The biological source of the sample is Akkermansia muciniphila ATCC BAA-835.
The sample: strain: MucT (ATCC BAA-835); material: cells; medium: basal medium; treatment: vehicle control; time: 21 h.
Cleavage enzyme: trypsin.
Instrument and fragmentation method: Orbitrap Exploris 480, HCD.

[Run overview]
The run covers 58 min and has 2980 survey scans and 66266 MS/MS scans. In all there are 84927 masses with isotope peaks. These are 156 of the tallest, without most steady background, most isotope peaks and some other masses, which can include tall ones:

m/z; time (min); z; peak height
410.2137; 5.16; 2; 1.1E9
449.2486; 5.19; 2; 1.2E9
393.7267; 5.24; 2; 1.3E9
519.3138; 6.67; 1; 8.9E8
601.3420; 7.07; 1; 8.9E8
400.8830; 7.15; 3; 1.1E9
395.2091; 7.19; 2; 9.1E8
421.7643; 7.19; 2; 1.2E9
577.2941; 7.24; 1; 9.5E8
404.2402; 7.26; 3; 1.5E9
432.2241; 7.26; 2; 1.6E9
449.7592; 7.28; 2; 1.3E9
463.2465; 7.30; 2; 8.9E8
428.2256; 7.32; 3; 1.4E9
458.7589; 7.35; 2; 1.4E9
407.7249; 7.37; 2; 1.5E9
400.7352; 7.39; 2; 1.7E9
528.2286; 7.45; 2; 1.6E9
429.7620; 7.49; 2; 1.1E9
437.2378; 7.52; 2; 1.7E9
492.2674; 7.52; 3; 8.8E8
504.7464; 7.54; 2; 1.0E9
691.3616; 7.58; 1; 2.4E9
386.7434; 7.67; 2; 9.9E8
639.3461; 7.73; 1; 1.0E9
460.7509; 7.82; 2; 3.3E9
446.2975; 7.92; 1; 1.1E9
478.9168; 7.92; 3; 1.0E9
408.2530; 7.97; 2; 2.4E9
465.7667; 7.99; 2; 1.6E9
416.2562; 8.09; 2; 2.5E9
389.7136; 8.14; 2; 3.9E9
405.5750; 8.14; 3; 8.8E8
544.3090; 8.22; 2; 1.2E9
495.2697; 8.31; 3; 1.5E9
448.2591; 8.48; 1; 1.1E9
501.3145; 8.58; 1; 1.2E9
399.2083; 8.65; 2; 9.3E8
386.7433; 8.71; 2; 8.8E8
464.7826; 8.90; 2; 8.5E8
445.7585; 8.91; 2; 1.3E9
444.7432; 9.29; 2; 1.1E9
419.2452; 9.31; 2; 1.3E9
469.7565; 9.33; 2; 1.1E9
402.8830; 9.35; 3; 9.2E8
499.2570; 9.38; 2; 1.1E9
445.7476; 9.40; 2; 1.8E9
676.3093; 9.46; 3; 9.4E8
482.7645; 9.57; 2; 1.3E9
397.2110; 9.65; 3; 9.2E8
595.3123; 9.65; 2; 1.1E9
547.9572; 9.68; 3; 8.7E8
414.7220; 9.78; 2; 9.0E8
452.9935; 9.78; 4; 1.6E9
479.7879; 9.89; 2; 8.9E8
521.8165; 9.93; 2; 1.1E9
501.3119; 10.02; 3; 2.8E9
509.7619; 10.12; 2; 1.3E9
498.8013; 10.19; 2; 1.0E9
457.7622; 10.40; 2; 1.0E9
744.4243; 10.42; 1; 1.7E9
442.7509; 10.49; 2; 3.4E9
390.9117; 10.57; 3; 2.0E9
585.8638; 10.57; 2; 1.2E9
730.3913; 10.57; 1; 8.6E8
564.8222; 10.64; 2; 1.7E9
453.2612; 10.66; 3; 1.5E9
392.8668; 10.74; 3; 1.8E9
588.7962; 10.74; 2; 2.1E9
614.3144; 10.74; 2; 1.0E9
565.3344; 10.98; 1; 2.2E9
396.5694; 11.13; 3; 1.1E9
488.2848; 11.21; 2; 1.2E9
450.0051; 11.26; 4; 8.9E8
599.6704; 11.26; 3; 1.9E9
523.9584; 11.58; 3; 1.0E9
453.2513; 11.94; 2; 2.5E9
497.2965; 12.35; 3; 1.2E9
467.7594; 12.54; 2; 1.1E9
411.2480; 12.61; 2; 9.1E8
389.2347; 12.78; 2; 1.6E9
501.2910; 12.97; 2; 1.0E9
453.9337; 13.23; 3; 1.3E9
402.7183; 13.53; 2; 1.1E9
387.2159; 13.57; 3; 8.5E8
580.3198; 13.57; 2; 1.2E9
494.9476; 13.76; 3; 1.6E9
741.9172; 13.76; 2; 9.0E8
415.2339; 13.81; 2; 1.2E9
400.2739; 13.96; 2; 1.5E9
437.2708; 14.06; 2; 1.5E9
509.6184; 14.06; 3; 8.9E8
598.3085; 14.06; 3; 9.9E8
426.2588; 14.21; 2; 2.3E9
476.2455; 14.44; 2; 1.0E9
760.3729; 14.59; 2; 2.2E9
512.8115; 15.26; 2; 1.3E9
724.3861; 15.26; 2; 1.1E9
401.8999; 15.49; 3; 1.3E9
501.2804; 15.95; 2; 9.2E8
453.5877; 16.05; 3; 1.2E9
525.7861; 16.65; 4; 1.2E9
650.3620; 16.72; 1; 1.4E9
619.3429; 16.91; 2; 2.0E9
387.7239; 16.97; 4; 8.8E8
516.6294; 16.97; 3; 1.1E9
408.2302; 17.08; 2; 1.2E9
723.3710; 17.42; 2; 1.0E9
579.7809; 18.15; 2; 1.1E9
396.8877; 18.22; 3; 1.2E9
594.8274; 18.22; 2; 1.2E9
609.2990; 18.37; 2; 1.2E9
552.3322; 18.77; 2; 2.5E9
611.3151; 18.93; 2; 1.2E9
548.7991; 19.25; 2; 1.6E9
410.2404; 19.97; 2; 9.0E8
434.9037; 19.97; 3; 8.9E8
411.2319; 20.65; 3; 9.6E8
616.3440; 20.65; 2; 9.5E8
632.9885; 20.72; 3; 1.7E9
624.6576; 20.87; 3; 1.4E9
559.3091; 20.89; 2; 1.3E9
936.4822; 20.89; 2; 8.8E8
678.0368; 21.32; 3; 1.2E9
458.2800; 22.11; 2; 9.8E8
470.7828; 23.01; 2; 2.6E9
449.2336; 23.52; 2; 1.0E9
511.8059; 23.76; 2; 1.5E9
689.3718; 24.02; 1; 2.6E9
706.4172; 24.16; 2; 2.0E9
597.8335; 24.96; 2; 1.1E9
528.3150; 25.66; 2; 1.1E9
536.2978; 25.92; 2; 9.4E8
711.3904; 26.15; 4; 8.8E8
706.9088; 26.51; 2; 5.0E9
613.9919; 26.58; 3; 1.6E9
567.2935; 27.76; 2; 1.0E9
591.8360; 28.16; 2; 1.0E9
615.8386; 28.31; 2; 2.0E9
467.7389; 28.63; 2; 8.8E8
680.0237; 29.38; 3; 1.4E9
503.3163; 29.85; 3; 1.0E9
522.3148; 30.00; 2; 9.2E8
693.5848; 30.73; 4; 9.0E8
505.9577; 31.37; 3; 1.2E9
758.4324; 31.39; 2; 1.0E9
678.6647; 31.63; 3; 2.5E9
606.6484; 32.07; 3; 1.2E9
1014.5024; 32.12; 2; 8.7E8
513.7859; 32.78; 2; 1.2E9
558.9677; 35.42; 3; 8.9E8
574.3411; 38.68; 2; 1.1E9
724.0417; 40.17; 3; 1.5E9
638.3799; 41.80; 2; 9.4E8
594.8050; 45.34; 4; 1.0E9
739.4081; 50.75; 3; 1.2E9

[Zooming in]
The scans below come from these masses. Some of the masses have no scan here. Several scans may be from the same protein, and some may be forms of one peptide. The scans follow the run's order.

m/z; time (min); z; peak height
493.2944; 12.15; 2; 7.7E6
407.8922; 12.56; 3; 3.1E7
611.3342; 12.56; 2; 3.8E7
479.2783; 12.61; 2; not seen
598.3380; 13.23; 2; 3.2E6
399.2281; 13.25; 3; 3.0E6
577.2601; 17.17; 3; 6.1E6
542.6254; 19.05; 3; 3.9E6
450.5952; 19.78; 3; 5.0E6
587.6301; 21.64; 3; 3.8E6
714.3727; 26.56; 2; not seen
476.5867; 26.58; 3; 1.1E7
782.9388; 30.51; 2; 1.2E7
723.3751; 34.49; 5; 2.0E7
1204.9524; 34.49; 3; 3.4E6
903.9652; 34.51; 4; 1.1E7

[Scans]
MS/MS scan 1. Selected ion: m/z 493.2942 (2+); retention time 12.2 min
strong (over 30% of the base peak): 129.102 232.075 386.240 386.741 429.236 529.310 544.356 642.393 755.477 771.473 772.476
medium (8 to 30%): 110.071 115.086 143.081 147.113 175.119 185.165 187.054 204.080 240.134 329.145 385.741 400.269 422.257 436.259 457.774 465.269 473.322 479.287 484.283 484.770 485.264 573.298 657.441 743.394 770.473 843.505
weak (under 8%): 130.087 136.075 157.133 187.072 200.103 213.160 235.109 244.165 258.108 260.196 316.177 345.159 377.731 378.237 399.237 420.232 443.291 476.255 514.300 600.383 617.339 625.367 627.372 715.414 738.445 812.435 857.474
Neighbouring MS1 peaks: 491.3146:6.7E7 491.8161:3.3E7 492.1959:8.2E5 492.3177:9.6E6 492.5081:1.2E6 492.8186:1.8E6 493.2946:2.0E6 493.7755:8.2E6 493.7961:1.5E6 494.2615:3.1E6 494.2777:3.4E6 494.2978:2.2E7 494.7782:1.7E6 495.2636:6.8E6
Proposed sequence: QEAIRK[Acetyl]AK [45%]
From: Rad50/SbcC-type AAA domain-containing protein (Amuc_0328, B2UMW2), if the peptide is right
Ion assignments:
y1: 147.113
y4: 544.356
y5: 657.441
b2: 258.108
b3: 329.145
y1-H2O: 129.102
y1-NH3: 130.087
p-H2O(2+): 484.283

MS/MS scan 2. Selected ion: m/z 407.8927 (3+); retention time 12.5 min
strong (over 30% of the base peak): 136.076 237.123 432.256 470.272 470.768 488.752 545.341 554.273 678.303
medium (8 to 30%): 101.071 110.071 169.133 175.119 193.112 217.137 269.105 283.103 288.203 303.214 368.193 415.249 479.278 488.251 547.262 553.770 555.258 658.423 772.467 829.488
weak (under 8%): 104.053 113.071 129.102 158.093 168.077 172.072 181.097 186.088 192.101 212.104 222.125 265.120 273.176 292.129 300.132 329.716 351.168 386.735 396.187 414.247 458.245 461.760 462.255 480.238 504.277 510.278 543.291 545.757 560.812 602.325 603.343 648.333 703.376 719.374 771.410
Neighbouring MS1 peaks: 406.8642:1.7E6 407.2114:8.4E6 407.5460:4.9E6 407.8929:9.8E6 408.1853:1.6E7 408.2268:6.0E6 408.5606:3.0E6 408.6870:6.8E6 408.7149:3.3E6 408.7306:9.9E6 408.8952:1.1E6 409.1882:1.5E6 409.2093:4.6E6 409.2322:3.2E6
Proposed sequence: TYQGNIIEKR [99%]
From: Rad50/SbcC-type AAA domain-containing protein (Amuc_0328, B2UMW2)
Ion assignments:
y1: 175.119
y2: 303.214
y3: 432.256
y4: 545.341
y4(2+): 273.176
y5: 658.423
y5(2+): 329.716
y6: 772.467
y6(2+): 386.735
y7: 829.488
y7(2+): 415.249
y8(2+): 479.278
y9(2+): 560.812
b2: 265.120
y1-NH3: 158.093
y3-H2O: 414.247
y8-H2O(2+): 470.272
y8-NH3(2+): 470.768
a2: 237.123
internal-GN: 172.072
internal-QG: 186.088
internal-YQ: 292.129
internal-QGN: 300.132
imm Q: 101.071
imm Y: 136.076

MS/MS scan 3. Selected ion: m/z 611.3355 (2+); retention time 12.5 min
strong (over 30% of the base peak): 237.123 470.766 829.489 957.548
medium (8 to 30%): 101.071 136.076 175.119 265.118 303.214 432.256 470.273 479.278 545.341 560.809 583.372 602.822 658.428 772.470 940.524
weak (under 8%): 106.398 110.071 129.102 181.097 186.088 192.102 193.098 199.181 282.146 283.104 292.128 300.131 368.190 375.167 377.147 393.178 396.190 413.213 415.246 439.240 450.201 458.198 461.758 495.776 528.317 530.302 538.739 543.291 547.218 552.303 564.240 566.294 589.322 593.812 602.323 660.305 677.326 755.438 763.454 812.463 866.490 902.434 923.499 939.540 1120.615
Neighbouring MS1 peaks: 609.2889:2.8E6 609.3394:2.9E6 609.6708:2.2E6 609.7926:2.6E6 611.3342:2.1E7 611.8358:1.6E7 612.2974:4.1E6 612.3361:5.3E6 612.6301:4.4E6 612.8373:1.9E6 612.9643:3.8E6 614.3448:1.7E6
The same neutral mass as scan 2, in a different charge state and at about the same time. Recurring here: that scan's y3, y4, y5, y6, y7, y7(2+), y8(2+) and y9(2+).
Proposed sequence: TYQGNIIEKR [99%]
From: Rad50/SbcC-type AAA domain-containing protein (Amuc_0328, B2UMW2)
Ion assignments:
y1: 175.119
y2: 303.214
y3: 432.256
y4: 545.341
y5: 658.428
y6: 772.470
y7: 829.489
y7(2+): 415.246
y8: 957.548
y8(2+): 479.278
y9: 1120.615
y9(2+): 560.809
b2: 265.118
b3: 393.178
b4: 450.201
b5: 564.240
b6: 677.326
y4-NH3: 528.317
y6-NH3: 755.438
y7-NH3: 812.463
y8-H2O: 939.540
y8-NH3: 940.524
y8-H2O(2+): 470.273
y8-NH3(2+): 470.766
b3-H2O: 375.167
b5-NH3: 547.218
b6-NH3: 660.305
b8-NH3: 902.434
a2: 237.123
p-H2O(2+): 602.323
p-NH3(2+): 602.822
internal-QG: 186.088
internal-YQ: 292.128
internal-QGN: 300.131
internal-QGNI: 413.213
imm Q: 101.071
imm Y: 136.076

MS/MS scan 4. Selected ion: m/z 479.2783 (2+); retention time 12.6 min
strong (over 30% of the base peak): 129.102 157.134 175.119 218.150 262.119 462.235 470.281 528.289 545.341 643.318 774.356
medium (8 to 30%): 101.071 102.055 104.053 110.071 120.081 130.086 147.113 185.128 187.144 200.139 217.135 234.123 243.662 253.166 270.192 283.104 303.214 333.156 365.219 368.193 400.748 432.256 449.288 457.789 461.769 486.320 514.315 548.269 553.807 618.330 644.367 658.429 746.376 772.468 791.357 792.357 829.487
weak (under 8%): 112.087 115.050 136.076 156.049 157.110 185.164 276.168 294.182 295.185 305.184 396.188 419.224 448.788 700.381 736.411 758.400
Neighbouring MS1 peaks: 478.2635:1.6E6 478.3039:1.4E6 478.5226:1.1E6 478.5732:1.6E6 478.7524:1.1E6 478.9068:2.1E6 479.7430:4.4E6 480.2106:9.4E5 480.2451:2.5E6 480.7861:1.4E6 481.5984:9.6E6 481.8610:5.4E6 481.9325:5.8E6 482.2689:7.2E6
Compared with scan 2, this peptide measures about 264.11 Da lighter. The peaks in common include that scan's y1, y2, y3, y4, y5, y6 and y7.
Proposed sequence: QGNIIEKR [99%]
From: Rad50/SbcC-type AAA domain-containing protein (Amuc_0328, B2UMW2)
Ion assignments:
y1: 175.119
y2: 303.214
y3: 432.256
y4: 545.341
y5: 658.429
y6: 772.468
y7: 829.487
y1-H2O: 157.110
b3-NH3: 283.104
b4-NH3: 396.188
a1: 101.071
imm E: 102.055
imm R-NH3: 112.087

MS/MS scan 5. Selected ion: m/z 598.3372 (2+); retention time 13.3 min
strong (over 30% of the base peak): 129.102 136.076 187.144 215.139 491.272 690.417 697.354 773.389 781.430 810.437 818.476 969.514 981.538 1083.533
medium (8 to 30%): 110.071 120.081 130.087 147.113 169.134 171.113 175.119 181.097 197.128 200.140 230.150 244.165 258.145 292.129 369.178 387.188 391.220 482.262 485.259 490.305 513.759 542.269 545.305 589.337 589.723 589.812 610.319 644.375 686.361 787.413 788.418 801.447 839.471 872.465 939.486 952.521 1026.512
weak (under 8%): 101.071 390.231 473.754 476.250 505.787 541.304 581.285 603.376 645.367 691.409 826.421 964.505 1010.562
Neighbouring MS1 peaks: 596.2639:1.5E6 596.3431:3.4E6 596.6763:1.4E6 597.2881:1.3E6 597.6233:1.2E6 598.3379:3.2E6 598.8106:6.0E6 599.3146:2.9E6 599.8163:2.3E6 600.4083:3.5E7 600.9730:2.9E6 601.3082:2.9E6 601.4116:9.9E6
Proposed sequence: TLYQSINTKK [99%]
From: Rad50/SbcC-type AAA domain-containing protein (Amuc_0328, B2UMW2)
Ion assignments:
y1: 147.113
y4: 490.305
y5: 603.376
y6: 690.417
y7: 818.476
y8: 981.538
y8(2+): 491.272
b2: 215.139
y1-H2O: 129.102
y1-NH3: 130.087
y7-NH3: 801.447
y8-NH3: 964.505
y8-H2O(2+): 482.262
b2-H2O: 197.128
a2: 187.144
p-H2O(2+): 589.337
imm Q: 101.071
imm Y: 136.076
Probably co-isolated: LGSELSGYKDK [z=2] - b2 171.113, b3 258.145, b4 387.188, y5 610.319, y6 697.354, y7 810.437, y9 1026.512, y10 1083.533

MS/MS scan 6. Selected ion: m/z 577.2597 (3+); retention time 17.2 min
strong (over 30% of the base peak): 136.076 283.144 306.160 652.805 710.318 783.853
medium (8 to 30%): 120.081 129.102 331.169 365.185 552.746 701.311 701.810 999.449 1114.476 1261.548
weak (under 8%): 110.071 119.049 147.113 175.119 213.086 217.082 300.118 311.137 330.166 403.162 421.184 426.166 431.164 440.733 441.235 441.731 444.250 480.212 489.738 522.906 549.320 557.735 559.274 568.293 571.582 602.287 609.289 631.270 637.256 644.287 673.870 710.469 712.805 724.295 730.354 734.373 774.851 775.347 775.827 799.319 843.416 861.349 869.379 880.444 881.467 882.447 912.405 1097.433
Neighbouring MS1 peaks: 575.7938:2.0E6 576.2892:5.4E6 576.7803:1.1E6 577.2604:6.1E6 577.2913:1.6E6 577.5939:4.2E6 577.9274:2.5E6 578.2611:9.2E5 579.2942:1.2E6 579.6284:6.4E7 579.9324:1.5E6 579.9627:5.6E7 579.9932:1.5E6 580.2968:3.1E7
Proposed sequence: YFDSLSRHSSEDMR [99%]
From: Rad50/SbcC-type AAA domain-containing protein (Amuc_0328, B2UMW2)
Ion assignments:
y1: 175.119
y2: 306.160
y3: 421.184
y5: 637.256
y6: 724.295
y7: 861.349
y9(2+): 552.746
y10(2+): 609.289
y11(2+): 652.805
y12(2+): 710.318
y13(2+): 783.853
y13(3+): 522.906
b2: 311.137
b3: 426.166
b12(2+): 712.805
y8-H2O: 999.449
y11-NH3(2+): 644.287
y12-H2O(2+): 701.311
y12-NH3(2+): 701.810
y13-H2O(2+): 774.851
y13-NH3(2+): 775.347
a2: 283.144
p-NH3(3+): 571.582
internal-SE: 217.082
imm H: 110.071
imm F: 120.081
imm Y: 136.076

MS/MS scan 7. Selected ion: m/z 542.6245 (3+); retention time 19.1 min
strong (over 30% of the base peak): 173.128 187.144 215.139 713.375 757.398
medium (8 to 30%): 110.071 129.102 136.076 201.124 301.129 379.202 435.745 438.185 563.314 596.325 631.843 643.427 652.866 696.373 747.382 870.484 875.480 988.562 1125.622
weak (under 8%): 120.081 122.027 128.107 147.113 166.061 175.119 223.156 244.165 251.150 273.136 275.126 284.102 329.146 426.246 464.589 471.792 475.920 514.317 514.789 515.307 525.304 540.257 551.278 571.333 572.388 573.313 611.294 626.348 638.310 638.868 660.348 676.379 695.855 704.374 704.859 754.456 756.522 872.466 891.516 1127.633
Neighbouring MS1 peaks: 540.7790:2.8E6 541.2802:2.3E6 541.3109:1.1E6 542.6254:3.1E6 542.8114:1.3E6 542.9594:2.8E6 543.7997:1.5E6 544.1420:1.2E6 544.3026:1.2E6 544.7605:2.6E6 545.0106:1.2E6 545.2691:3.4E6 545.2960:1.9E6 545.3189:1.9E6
Proposed sequence: SIYHHIKNRLELC [99%]
From: Rad50/SbcC-type AAA domain-containing protein (Amuc_0328, B2UMW2)
Ion assignments:
y1: 122.027
y6: 747.382
y7: 875.480
y8: 988.562
y9: 1125.622
y9(2+): 563.314
y10(2+): 631.843
y11(2+): 713.375
y11(3+): 475.920
b2: 201.124
b5: 638.310
y11-H2O(2+): 704.374
y11-NH3(2+): 704.859
a2: 173.128
internal-HI-CO: 223.156
internal-HI: 251.150
internal-YH-CO: 273.136
internal-HH: 275.126
internal-YH: 301.129
imm H: 110.071
imm Y: 136.076
Probably co-isolated: TIIPSHAFAK [z=2] - y1 147.113, b2 215.139, y5 573.313, y6 660.348, y7 757.398, y8 870.484

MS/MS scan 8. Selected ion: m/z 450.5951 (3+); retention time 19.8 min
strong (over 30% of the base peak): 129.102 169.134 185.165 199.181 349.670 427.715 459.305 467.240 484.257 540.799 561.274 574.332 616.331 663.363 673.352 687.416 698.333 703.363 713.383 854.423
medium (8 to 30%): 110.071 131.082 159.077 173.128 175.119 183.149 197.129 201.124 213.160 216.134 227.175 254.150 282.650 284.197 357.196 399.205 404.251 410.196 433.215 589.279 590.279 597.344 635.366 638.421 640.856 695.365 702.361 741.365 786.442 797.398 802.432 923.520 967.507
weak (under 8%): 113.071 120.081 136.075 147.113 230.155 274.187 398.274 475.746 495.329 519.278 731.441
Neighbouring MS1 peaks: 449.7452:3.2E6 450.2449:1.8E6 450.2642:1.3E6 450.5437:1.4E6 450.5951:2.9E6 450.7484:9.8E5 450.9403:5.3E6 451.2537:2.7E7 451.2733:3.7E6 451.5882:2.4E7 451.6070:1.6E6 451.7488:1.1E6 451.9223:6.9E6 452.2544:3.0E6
Proposed sequence: RFYPVIDGKVR [99%]
From: Rad50/SbcC-type AAA domain-containing protein (Amuc_0328, B2UMW2)
Ion assignments:
y1: 175.119
y2: 274.187
y4: 459.305
y4(2+): 230.155
y5: 574.332
y6: 687.416
y10(2+): 597.344
b3: 467.240
b4(2+): 282.650
b5: 663.363
a5: 635.366
imm F: 120.081
imm Y: 136.075
Probably co-isolated: LVSKPLPPDLGSK [z=3] - y1 147.113, b2 213.160, y4 404.251, y5 519.278, y6 616.331, b6 638.421, y7 713.383, y9 923.520

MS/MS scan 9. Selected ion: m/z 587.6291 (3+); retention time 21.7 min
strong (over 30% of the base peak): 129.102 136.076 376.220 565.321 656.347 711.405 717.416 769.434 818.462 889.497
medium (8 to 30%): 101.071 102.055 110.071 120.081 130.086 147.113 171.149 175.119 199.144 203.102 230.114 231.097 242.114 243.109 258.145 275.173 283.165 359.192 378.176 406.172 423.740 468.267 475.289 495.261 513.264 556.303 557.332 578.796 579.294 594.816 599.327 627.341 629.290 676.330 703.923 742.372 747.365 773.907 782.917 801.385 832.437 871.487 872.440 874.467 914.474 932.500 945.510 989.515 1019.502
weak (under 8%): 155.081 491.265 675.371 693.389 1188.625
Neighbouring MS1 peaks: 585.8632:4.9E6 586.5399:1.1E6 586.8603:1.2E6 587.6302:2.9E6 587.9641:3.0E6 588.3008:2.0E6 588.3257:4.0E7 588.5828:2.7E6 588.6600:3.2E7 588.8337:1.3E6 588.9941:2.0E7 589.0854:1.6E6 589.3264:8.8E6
Proposed sequence: KQEDQIFGSYPGVHR [90%]
From: Alpha-galactosidase (Amuc_1187, B2URC7)
Ion assignments:
y1: 175.119
y4: 468.267
y5: 565.321
y5(2+): 283.165
y8: 872.440
y9: 1019.502
b5: 629.290
b6: 742.372
b2-H2O(2+): 120.081
b4-H2O(2+): 242.114
imm Q: 101.071
imm E: 102.055
imm H: 110.071
imm Y: 136.076
Probably co-isolated: VVKTEPGYATELVTQK [z=3] - y1 147.113, b2 199.144, y2 275.173, y3 376.220, y4 475.289, b5 557.332, b7 711.405, y6 717.416, y7 818.462, b8 874.467, y8 889.497, b9 945.510

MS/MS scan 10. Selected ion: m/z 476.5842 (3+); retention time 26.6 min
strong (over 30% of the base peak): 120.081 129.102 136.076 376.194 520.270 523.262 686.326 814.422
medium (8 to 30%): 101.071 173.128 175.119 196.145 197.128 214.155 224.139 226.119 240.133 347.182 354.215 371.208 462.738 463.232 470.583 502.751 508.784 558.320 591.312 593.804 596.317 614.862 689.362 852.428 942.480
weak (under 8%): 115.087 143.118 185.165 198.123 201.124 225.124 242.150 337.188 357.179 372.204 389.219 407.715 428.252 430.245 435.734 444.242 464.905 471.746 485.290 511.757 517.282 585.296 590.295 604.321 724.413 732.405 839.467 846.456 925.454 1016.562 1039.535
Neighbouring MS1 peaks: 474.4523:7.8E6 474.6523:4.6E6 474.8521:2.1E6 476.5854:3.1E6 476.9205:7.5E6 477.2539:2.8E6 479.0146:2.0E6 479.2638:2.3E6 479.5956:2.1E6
Proposed sequence: QLFPQKYFSNR [90%]
From: Rad50/SbcC-type AAA domain-containing protein (Amuc_0328, B2UMW2)
Ion assignments:
y1: 175.119
y3: 376.194
y4: 523.262
y5: 686.326
y6: 814.422
y6(2+): 407.715
y7: 942.480
y7(2+): 471.746
y8: 1039.535
y8(2+): 520.270
y8(3+): 347.182
y9(2+): 593.804
b2: 242.150
b3: 389.219
y7-NH3: 925.454
y7-H2O(2+): 462.738
y7-NH3(2+): 463.232
y8-NH3(2+): 511.757
y9-NH3(2+): 585.296
b2-H2O: 224.139
b2-NH3: 225.124
b3-H2O: 371.208
b5-H2O: 596.317
b6-H2O: 724.413
b7-H2O(2+): 444.242
a1: 101.071
a2: 214.155
p-H2O(3+): 470.583
internal-PQ-CO: 198.123
internal-PQ: 226.119
internal-PQK: 354.215
imm F: 120.081
imm Y: 136.076

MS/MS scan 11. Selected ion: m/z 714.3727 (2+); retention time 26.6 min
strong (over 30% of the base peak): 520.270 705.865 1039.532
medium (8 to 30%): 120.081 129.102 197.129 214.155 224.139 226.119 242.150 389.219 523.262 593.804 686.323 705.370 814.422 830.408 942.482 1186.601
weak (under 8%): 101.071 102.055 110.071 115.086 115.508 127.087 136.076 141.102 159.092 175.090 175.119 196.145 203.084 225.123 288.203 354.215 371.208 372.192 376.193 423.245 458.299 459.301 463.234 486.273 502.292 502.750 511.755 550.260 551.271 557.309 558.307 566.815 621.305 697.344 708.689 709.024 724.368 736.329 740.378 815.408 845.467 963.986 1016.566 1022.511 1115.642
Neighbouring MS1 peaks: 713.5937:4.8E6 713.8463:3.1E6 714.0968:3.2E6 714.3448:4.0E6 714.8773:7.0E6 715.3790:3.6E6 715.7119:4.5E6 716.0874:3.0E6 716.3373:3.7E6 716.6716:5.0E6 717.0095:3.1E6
Same neutral mass as scan 10, in a different charge state and at about the same time. The peaks in common include scan 10's y3, y4, y5, y6, y7, y8, y8(2+) and y9(2+).
Proposed sequence: QLFPQKYFSNR [90%]
From: Rad50/SbcC-type AAA domain-containing protein (Amuc_0328, B2UMW2)
Ion assignments:
y1: 175.119
y3: 376.193
y4: 523.262
y5: 686.323
y6: 814.422
y7: 942.482
y8: 1039.532
y8(2+): 520.270
y9: 1186.601
y9(2+): 593.804
b2: 242.150
b3: 389.219
b4: 486.273
y7-NH3(2+): 463.234
y8-NH3: 1022.511
y8-NH3(2+): 511.755
b2-H2O: 224.139
b2-NH3: 225.123
b3-H2O: 371.208
b3-NH3: 372.192
a1: 101.071
a2: 214.155
p-H2O(2+): 705.370
p-NH3(2+): 705.865
internal-PQ: 226.119
internal-PQK: 354.215
imm F: 120.081
imm Y: 136.076

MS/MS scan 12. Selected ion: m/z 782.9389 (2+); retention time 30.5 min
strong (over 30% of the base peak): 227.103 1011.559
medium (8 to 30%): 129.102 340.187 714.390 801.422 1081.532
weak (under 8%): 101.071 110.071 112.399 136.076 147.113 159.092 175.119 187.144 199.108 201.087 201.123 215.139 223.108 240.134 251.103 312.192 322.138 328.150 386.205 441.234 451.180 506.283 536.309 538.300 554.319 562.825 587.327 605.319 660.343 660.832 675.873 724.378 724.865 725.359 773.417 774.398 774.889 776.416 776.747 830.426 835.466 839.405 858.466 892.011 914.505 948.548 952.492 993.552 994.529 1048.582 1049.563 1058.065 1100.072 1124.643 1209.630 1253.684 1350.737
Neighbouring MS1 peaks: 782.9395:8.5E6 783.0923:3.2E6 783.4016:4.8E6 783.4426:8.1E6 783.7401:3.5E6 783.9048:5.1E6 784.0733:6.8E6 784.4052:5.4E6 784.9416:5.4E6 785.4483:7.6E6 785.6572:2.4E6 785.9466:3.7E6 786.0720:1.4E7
Proposed sequence: LTPEIPLSPSINGAR [99%]
From: Alpha-galactosidase (Amuc_1187, B2URC7)
Ion assignments:
y1: 175.119
y7: 714.390
y8: 801.422
y9: 914.505
y10: 1011.559
y10(2+): 506.283
y11: 1124.643
y11(2+): 562.825
y12: 1253.684
y13: 1350.737
y13(2+): 675.873
b2: 215.139
b3: 312.192
b4: 441.234
b5: 554.319
b9: 948.548
y10-H2O: 993.552
y10-NH3: 994.529
b5-H2O: 536.309
a2: 187.144
internal-TP: 199.108
internal-LS: 201.123
internal-PE: 227.103
internal-TPE: 328.150
internal-PEI: 340.187

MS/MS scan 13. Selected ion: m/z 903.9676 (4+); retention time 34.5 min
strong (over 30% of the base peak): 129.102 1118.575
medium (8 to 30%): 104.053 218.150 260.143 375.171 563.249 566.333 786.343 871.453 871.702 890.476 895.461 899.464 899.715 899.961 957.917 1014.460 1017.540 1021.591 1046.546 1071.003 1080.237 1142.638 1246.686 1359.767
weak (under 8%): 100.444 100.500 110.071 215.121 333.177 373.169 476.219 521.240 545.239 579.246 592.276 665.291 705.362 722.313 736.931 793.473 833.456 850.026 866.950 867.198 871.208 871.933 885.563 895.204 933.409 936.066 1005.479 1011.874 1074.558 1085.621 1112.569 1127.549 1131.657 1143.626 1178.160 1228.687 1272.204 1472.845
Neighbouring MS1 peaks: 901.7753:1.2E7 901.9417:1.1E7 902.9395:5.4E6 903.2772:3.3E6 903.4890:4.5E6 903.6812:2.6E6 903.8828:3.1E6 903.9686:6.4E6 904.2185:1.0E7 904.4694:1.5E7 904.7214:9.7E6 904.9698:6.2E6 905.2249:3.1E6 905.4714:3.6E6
Proposed sequence: MKDTSPSADHSTANQGNTALILIDLKGKLAGMDAK [99%]
From: Rad50/SbcC-type AAA domain-containing protein (Amuc_0328, B2UMW2)
Ion assignments:
y2: 218.150
y3: 333.177
y5: 521.240
y6: 592.276
y7: 705.362
y8: 833.456
y9: 890.476
y11: 1131.657
y11(2+): 566.333
y12: 1246.686
y13: 1359.767
y14: 1472.845
y14(2+): 736.931
y15(2+): 793.473
y18(2+): 936.066
y20(2+): 1021.591
y21(2+): 1085.621
y22(2+): 1142.638
y23(2+): 1178.160
y24(2+): 1228.687
y25(2+): 1272.204
y30(3+): 1017.540
y31(3+): 1046.546
y32(3+): 1080.237
y33(3+): 1118.575
y34(4+): 871.208
b2: 260.143
b3: 375.171
b4: 476.219
b5: 563.249
b9: 933.409
b11(2+): 579.246
b13(2+): 665.291
b14(2+): 722.313
b15(2+): 786.343
b19(2+): 957.917
b20(2+): 1014.460
b21(2+): 1071.003
b22(2+): 1127.549
y1-H2O: 129.102
b5-H2O: 545.239
p-H2O(4+): 899.464
p-NH3(4+): 899.715
internal-TSPS: 373.169
imm M: 104.053
imm H: 110.071
y34(4+) isotope: 871.453
y34(4+) 2nd isotope: 871.702
p-NH3(4+) isotope: 899.961

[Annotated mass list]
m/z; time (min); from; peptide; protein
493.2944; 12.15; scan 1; QEAIRK[Acetyl]AK (only a guess); Rad50/SbcC-type AAA domain-containing protein (B2UMW2), if the peptide is right
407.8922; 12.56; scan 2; TYQGNIIEKR; Rad50/SbcC-type AAA domain-containing protein (B2UMW2)
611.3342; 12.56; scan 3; TYQGNIIEKR; Rad50/SbcC-type AAA domain-containing protein (B2UMW2)
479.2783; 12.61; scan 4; QGNIIEKR; Rad50/SbcC-type AAA domain-containing protein (B2UMW2)
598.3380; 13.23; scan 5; TLYQSINTKK; Rad50/SbcC-type AAA domain-containing protein (B2UMW2)
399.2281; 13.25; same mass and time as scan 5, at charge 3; TLYQSINTKK; Rad50/SbcC-type AAA domain-containing protein (B2UMW2)
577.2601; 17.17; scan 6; YFDSLSRHSSEDMR; Rad50/SbcC-type AAA domain-containing protein (B2UMW2)
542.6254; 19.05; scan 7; SIYHHIKNRLELC; Rad50/SbcC-type AAA domain-containing protein (B2UMW2)
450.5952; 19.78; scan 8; RFYPVIDGKVR; Rad50/SbcC-type AAA domain-containing protein (B2UMW2)
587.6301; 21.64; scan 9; KQEDQIFGSYPGVHR; Alpha-galactosidase (B2URC7)
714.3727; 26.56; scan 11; QLFPQKYFSNR; Rad50/SbcC-type AAA domain-containing protein (B2UMW2)
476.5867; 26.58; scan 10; QLFPQKYFSNR; Rad50/SbcC-type AAA domain-containing protein (B2UMW2)
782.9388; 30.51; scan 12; LTPEIPLSPSINGAR; Alpha-galactosidase (B2URC7)
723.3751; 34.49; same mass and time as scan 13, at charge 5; MKDTSPSADHSTANQGNTALILIDLKGKLAGMDAK; Rad50/SbcC-type AAA domain-containing protein (B2UMW2)
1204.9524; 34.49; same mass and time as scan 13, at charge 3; MKDTSPSADHSTANQGNTALILIDLKGKLAGMDAK; Rad50/SbcC-type AAA domain-containing protein (B2UMW2)
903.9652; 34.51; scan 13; MKDTSPSADHSTANQGNTALILIDLKGKLAGMDAK; Rad50/SbcC-type AAA domain-containing protein (B2UMW2)

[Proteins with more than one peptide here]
- Scans 2, 3, 4, 5, 6, 7, 8, 10, 11 and 13: 8 peptides of Rad50/SbcC-type AAA domain-containing protein (Amuc_0328, B2UMW2). These scans cover residues 70-90, 231-244, 253-287, 406-415, 539-549 and 659-671 of its 671 residues. Scan 1 may belong here too.
- Scans 9 and 12: 2 peptides of Alpha-galactosidase (Amuc_1187, B2URC7). These scans cover residues 37-51 and 248-262 of its 533 residues.